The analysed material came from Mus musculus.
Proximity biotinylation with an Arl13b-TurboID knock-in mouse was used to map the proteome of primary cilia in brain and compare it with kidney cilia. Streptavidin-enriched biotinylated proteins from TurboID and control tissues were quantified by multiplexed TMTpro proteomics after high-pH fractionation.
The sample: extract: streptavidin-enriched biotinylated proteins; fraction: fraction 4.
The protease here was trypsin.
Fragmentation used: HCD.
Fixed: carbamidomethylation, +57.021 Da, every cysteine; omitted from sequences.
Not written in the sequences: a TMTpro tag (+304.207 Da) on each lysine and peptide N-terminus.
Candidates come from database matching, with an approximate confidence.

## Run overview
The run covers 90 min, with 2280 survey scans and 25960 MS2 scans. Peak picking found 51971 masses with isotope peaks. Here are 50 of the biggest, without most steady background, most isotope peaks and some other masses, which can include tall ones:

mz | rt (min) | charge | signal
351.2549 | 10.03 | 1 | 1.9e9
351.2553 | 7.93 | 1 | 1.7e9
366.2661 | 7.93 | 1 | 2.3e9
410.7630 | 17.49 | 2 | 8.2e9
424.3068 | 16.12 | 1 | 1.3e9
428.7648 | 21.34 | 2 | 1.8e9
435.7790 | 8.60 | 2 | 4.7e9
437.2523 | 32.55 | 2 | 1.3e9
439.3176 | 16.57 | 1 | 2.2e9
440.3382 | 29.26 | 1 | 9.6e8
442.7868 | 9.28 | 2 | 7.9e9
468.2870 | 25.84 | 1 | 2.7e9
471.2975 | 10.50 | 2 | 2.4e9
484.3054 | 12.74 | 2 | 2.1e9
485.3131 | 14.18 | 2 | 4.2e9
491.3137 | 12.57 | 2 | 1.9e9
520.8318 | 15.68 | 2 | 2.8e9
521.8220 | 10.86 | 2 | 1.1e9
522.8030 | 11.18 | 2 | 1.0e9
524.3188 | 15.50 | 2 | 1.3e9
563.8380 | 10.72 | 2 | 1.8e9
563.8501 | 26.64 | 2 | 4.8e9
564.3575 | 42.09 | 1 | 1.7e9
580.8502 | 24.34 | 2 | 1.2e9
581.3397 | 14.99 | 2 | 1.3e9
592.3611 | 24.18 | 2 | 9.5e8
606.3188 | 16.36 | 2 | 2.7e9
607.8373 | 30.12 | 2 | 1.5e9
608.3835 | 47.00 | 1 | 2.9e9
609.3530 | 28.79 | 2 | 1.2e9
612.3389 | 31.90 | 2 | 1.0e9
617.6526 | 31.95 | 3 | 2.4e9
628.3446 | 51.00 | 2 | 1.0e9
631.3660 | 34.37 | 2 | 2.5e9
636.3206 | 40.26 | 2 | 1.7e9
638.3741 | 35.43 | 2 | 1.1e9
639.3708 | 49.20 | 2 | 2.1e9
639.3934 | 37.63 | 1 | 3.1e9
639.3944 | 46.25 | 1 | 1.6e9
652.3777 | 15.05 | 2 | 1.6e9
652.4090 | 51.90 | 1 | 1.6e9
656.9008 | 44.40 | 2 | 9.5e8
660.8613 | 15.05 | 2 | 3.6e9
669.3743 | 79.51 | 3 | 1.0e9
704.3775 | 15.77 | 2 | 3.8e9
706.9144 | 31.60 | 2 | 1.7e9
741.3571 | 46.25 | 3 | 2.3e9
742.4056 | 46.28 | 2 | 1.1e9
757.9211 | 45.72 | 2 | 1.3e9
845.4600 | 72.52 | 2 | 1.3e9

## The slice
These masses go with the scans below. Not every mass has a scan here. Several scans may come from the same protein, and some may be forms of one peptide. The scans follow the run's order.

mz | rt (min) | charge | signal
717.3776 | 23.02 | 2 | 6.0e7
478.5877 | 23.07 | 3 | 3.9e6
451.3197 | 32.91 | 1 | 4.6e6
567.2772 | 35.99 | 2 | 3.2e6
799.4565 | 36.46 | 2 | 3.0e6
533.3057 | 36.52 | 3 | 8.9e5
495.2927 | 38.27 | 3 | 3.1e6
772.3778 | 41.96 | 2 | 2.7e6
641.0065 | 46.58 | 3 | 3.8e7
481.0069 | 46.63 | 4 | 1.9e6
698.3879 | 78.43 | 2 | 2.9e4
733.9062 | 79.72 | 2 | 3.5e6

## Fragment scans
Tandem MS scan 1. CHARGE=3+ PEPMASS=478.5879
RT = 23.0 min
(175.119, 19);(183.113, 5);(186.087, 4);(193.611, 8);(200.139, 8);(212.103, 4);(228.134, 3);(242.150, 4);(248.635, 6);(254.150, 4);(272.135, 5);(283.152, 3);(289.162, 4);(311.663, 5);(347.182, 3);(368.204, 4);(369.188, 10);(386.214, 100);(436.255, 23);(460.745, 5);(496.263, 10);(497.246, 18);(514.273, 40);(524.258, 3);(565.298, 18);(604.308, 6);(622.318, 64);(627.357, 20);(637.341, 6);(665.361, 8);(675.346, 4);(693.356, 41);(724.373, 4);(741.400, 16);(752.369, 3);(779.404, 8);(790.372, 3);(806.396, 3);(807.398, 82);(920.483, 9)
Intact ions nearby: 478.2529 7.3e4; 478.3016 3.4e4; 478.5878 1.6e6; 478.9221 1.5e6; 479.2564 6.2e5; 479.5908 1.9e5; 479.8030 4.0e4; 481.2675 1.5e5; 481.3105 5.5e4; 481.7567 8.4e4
Assignments:
m/z 175.119: y1+
m/z 289.162: y2+
m/z 386.214: y3+
m/z 193.611: y3++
m/z 514.273: y4+
m/z 627.357: y5+
m/z 741.400: y6+
m/z 436.255: b1+
m/z 565.298: b2+
m/z 622.318: b3+
m/z 693.356: b4+
m/z 807.398: b5+
m/z 920.483: b6+
m/z 272.135: y2-NH3+
m/z 368.204: y3-H2O+
m/z 369.188: y3-NH3+
m/z 496.263: y4-H2O+
m/z 497.246: y4-NH3+
m/z 724.373: y6-NH3+
m/z 604.308: b3-H2O+
m/z 675.346: b4-H2O+
m/z 790.372: b5-NH3+
m/z 665.361: a4+
m/z 779.404: a5+
m/z 186.087: internal AN
m/z 200.139: internal NI-CO
m/z 212.103: internal PN
m/z 228.134: internal NI
m/z 242.150: internal IQ
Top hit: MEGANIQPNR, 99%
Source protein: Leucine-rich PPR motif-containing protein, mitochondrial (Lrpprc, Q6PB66)

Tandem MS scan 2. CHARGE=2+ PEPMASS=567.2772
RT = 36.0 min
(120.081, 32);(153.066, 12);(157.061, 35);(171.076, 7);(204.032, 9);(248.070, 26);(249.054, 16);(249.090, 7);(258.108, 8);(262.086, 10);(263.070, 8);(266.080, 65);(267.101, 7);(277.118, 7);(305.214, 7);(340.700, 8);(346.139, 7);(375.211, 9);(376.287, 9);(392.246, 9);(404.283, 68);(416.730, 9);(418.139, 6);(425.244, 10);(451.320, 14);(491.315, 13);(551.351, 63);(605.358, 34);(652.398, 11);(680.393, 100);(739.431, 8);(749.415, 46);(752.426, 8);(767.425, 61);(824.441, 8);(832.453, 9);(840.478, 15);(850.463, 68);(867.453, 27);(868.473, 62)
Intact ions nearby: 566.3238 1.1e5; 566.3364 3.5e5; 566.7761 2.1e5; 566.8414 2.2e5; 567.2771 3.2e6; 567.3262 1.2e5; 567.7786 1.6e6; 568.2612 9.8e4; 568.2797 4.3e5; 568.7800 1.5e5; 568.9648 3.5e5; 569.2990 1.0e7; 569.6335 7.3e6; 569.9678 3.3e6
Assignments:
m/z 266.080: y2+
m/z 404.283: b1+
m/z 551.351: b2+
m/z 680.393: b3+
m/z 767.425: b4+
m/z 868.473: b5+
m/z 248.070: y2-H2O+
m/z 749.415: b4-H2O+
m/z 850.463: b5-H2O+
m/z 376.287: a1+
m/z 652.398: a3+
m/z 739.431: a4+
m/z 840.478: a5+
m/z 262.086: internal TC
m/z 277.118: internal FE
m/z 120.081: imm. F
m/z 305.214: cleaved tag
Top hit: VFESTCS, 98%
Source protein: Leucine-rich PPR motif-containing protein, mitochondrial (Lrpprc, Q6PB66)

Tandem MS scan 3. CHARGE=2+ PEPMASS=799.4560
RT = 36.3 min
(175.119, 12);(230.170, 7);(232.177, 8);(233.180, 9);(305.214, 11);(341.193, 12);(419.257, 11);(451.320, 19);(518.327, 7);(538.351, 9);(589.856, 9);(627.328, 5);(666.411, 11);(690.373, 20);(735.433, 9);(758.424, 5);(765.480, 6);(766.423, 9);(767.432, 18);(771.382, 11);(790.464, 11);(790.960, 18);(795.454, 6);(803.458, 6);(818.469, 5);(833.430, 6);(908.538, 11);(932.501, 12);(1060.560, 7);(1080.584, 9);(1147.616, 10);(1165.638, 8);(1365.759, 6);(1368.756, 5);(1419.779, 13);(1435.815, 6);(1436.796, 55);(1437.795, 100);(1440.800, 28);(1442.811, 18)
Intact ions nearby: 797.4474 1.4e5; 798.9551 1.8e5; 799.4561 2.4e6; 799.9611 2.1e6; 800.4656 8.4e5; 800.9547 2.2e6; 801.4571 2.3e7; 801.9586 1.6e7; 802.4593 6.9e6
Assignments:
m/z 451.320: y1+
m/z 538.351: y2+
m/z 666.411: y4+
m/z 795.454: y5+
m/z 908.538: y6+
m/z 1080.584: y8+
m/z 419.257: b1+
m/z 518.327: b2+
m/z 690.373: b4+
m/z 803.458: b5+
m/z 932.501: b6+
m/z 1060.560: b8+
m/z 305.214: cleaved tag
Top hit: NVGDIEGASK, 99%
Source protein: Leucine-rich PPR motif-containing protein, mitochondrial (Lrpprc, Q6PB66)

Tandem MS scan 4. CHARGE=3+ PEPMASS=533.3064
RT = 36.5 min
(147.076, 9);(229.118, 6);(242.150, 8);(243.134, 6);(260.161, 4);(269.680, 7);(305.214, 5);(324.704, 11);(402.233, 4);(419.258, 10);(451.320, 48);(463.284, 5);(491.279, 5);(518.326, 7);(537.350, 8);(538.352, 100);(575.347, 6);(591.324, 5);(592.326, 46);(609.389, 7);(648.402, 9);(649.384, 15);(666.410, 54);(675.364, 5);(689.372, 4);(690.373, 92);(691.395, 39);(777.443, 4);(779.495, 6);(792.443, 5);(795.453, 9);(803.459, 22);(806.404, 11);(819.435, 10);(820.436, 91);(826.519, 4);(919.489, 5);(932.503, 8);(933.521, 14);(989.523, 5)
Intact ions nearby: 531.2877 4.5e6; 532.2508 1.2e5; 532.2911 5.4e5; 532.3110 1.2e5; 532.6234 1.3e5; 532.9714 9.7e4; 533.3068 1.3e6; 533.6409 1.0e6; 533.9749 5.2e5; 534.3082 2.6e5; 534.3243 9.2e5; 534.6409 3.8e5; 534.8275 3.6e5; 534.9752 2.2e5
Same neutral mass as scan 3, at another charge and at about the same time. Recurring here: scan 3's b2+, b4+, b5+, b6+, y1+, y2+, y4+ and y5+.
Assignments:
m/z 451.320: y1+
m/z 538.352: y2+
m/z 269.680: y2++
m/z 609.389: y3+
m/z 666.410: y4+
m/z 795.453: y5+
m/z 419.258: b1+
m/z 518.326: b2+
m/z 575.347: b3+
m/z 690.373: b4+
m/z 803.459: b5+
m/z 932.503: b6+
m/z 989.523: b7+
m/z 648.402: y4-H2O+
m/z 649.384: y4-NH3+
m/z 324.704: y4-H2O++
m/z 777.443: y5-H2O+
m/z 229.118: internal DI
m/z 243.134: internal IE
m/z 305.214: cleaved tag
Top hit: NVGDIEGASK, 99%
Source protein: Leucine-rich PPR motif-containing protein, mitochondrial (Lrpprc, Q6PB66)

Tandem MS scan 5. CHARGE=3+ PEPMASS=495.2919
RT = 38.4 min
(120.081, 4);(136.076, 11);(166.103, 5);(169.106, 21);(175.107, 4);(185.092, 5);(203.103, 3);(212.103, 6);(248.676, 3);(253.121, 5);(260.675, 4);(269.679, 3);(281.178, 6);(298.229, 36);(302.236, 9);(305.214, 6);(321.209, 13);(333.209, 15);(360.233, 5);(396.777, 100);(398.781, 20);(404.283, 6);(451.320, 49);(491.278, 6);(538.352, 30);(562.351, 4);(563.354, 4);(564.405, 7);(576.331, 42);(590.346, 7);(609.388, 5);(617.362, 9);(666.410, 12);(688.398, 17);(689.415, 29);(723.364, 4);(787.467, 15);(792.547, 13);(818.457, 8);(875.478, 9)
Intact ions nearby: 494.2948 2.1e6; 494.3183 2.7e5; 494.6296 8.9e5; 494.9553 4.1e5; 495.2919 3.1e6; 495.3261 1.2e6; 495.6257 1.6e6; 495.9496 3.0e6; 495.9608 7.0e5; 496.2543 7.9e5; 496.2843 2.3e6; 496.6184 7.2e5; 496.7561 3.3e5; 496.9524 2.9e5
Against scan 4, this peptide measures about 114.04 Da lighter. Recurring here: scan 4's y1+, y2+, y2++, y3+ and y4+. Shifted by that mass: that scan's b2+ to 404.283 (b1+ here), b4+ to 576.331 (b3+ here), b5+ to 689.415 (b4+ here), b6+ to 818.457 (b5+ here), b7+ to 875.478 (b6+ here).
Assignments:
m/z 451.320: y1+
m/z 538.352: y2+
m/z 269.679: y2++
m/z 609.388: y3+
m/z 666.410: y4+
m/z 404.283: b1+
m/z 576.331: b3+
m/z 689.415: b4+
m/z 818.457: b5+
m/z 875.478: b6+
m/z 260.675: y2-H2O++
m/z 305.214: cleaved tag
Top hit: VGDIEGASK, 99%
Source protein: Leucine-rich PPR motif-containing protein, mitochondrial (Lrpprc, Q6PB66)

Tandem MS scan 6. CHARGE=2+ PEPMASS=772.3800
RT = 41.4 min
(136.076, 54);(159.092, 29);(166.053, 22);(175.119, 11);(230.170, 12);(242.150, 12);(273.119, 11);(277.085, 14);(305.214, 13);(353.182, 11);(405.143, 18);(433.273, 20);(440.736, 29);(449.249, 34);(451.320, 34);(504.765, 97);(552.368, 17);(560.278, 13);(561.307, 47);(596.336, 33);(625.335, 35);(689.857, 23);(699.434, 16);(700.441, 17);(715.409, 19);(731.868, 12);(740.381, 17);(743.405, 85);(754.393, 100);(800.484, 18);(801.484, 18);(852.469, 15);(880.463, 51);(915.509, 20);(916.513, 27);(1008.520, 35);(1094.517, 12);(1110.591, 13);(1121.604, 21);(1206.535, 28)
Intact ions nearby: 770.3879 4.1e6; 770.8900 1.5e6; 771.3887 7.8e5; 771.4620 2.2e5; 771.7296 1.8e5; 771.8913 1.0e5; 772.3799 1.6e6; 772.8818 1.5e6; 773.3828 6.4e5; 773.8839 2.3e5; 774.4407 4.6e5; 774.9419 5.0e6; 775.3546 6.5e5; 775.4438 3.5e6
Assignments:
m/z 166.053: y1+
m/z 433.273: b1+
m/z 596.336: b2+
m/z 743.405: b3+
m/z 880.463: b4+
m/z 440.736: b4++
m/z 1008.520: b5+
m/z 504.765: b5++
m/z 1121.604: b6+
m/z 561.307: b6++
m/z 625.335: b7++
m/z 689.857: b8++
m/z 277.085: y2-H2O+
m/z 405.143: y3-H2O+
m/z 715.409: a3+
m/z 852.469: a4+
m/z 740.381: precursor-CH4SO++
m/z 242.150: internal QL
m/z 136.076: imm. Y
m/z 305.214: cleaved tag
Top hit: QYFHQLQEM[Oxidation], 99%
Source protein: Leucine-rich PPR motif-containing protein, mitochondrial (Lrpprc, Q6PB66)

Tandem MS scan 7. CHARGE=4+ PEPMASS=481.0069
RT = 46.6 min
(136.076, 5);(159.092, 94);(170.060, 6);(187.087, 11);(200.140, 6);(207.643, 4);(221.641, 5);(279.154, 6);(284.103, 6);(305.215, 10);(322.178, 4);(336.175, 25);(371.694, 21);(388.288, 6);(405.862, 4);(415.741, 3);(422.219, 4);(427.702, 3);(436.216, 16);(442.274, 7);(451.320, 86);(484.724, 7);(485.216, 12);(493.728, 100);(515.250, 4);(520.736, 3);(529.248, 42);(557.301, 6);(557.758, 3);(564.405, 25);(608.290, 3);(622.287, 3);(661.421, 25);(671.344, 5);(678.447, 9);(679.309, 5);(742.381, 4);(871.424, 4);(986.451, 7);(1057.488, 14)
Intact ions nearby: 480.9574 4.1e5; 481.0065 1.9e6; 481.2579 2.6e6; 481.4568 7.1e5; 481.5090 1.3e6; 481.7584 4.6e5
Assignments:
m/z 451.320: y1+
m/z 564.405: y2+
m/z 678.447: y3+
m/z 442.274: b1+
m/z 221.641: b1++
m/z 557.301: b2+
m/z 279.154: b2++
m/z 671.344: b3+
m/z 336.175: b3++
m/z 742.381: b4+
m/z 371.694: b4++
m/z 871.424: b5+
m/z 436.216: b5++
m/z 986.451: b6+
m/z 493.728: b6++
m/z 1057.488: b7+
m/z 529.248: b7++
m/z 622.287: b8++
m/z 679.309: b9++
m/z 661.421: y3-NH3+
m/z 427.702: b5-NH3++
m/z 484.724: b6-H2O++
m/z 485.216: b6-NH3++
m/z 520.736: b7-NH3++
m/z 159.092: imm. W
m/z 305.215: cleaved tag
Top hit: HDNAEDAWNLK, 99%
Source protein: Leucine-rich PPR motif-containing protein, mitochondrial (Lrpprc, Q6PB66)

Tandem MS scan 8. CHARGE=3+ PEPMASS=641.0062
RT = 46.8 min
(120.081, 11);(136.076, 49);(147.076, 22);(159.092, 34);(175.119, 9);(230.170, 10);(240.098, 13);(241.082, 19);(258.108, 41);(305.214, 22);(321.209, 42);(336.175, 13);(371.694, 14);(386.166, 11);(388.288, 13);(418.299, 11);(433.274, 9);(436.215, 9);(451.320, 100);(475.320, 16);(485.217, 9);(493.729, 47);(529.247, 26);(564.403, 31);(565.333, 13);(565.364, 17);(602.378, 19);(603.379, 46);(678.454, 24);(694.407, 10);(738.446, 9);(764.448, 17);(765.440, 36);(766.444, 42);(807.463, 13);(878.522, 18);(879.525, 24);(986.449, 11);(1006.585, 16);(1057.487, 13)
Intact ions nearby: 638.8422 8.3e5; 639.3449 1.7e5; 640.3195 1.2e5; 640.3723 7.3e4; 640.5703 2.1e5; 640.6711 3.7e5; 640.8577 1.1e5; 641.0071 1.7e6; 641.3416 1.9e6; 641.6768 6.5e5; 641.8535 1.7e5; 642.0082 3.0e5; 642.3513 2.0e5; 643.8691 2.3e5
Same neutral mass as scan 7, at another charge and at about the same time. The peaks in common include scan 7's b4++, b5++, b6+, b6++, b7+, b7++, y1+ and y2+.
Assignments:
m/z 451.320: y1+
m/z 564.403: y2+
m/z 336.175: b3++
m/z 371.694: b4++
m/z 436.215: b5++
m/z 986.449: b6+
m/z 493.729: b6++
m/z 1057.487: b7+
m/z 529.247: b7++
m/z 485.217: b6-NH3++
m/z 159.092: imm. W
m/z 305.214: cleaved tag
Top hit: HDNAEDAWNLK, 99%
Source protein: Leucine-rich PPR motif-containing protein, mitochondrial (Lrpprc, Q6PB66)

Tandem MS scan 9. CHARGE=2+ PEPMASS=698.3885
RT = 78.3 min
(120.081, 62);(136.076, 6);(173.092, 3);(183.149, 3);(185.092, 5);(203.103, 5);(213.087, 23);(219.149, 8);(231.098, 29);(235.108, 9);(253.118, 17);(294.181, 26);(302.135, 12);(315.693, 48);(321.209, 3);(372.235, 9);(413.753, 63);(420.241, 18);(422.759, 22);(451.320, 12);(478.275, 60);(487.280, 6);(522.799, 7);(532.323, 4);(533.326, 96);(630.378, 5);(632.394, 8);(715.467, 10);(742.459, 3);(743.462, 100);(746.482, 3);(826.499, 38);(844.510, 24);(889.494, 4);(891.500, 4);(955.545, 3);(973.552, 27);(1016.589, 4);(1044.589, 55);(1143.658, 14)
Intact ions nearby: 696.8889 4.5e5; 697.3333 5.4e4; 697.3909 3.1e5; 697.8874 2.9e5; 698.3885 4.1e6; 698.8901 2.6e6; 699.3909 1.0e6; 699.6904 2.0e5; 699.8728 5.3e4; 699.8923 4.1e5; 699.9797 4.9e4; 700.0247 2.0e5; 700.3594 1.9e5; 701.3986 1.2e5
Assignments:
m/z 253.118: y2+
m/z 420.241: b1+
m/z 533.326: b2+
m/z 630.378: b3+
m/z 743.462: b4+
m/z 844.510: b5+
m/z 973.552: b6+
m/z 1044.589: b7+
m/z 1143.658: b8+
m/z 235.108: y2-H2O+
m/z 826.499: b5-H2O+
m/z 955.545: b6-H2O+
m/z 715.467: a4+
m/z 1016.589: a7+
m/z 203.103: internal TE-CO
m/z 213.087: internal TE-H2O
m/z 231.098: internal TE
m/z 302.135: internal TEA
m/z 120.081: imm. F
Top hit: DLPITEAVFS, 99%
Source protein: Leucine-rich PPR motif-containing protein, mitochondrial (Lrpprc, Q6PB66)

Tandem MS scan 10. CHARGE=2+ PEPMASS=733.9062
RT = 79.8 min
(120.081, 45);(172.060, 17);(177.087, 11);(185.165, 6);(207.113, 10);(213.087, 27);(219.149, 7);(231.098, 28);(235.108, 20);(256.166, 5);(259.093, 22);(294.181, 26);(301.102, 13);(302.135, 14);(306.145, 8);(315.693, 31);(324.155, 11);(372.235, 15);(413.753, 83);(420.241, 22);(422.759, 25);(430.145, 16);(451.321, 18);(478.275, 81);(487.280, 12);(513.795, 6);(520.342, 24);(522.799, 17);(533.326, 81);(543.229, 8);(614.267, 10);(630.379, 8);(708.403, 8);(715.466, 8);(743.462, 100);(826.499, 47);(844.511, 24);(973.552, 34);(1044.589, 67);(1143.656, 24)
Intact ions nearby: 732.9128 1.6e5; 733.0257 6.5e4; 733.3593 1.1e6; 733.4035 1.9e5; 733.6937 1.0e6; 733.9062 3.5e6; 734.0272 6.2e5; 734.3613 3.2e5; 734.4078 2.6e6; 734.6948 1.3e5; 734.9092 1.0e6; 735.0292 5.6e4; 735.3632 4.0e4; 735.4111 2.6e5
Against scan 9, this peptide measures about 71.04 Da heavier. Recurring here: scan 9's b1+, b2+, b3+, b4+, b5+, b6+, b7+ and b8+. Shifted by that mass: scan 9's y2+ to 324.155 (y3+ here).
Assignments:
m/z 177.087: y2+
m/z 324.155: y3+
m/z 420.241: b1+
m/z 533.326: b2+
m/z 630.379: b3+
m/z 743.462: b4+
m/z 844.511: b5+
m/z 973.552: b6+
m/z 1044.589: b7+
m/z 1143.656: b8+
m/z 306.145: y3-H2O+
m/z 826.499: b5-H2O+
m/z 715.466: a4+
m/z 207.113: internal FS-CO
m/z 213.087: internal TE-H2O
m/z 231.098: internal TE
m/z 235.108: internal FS
m/z 302.135: internal TEA
m/z 120.081: imm. F
Top hit: DLPITEAVFSA, 99%
Source protein: Leucine-rich PPR motif-containing protein, mitochondrial (Lrpprc, Q6PB66)

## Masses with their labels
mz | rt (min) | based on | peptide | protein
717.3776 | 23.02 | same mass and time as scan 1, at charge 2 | MEGANIQPNR | Lrpprc
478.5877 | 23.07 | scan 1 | MEGANIQPNR | Lrpprc
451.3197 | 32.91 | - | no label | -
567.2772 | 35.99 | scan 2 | VFESTCS | Lrpprc
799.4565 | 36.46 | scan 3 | NVGDIEGASK | Lrpprc
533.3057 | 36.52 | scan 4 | NVGDIEGASK | Lrpprc
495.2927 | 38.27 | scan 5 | VGDIEGASK | Lrpprc
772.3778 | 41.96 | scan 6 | QYFHQLQEM[Oxidation] | Lrpprc
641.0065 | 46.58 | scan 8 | HDNAEDAWNLK | Lrpprc
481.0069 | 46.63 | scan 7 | HDNAEDAWNLK | Lrpprc
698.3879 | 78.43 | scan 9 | DLPITEAVFS | Lrpprc
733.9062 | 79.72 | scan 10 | DLPITEAVFSA | Lrpprc

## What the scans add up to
- Scans 1, 2, 3, 4, 5, 6, 7, 8, 9 and 10: 8 peptides of Leucine-rich PPR motif-containing protein, mitochondrial (Lrpprc, Q6PB66). These scans cover residues 107-113, 187-196, 208-217, 226-236, 605-613 and 723-733 of its 1392 residues.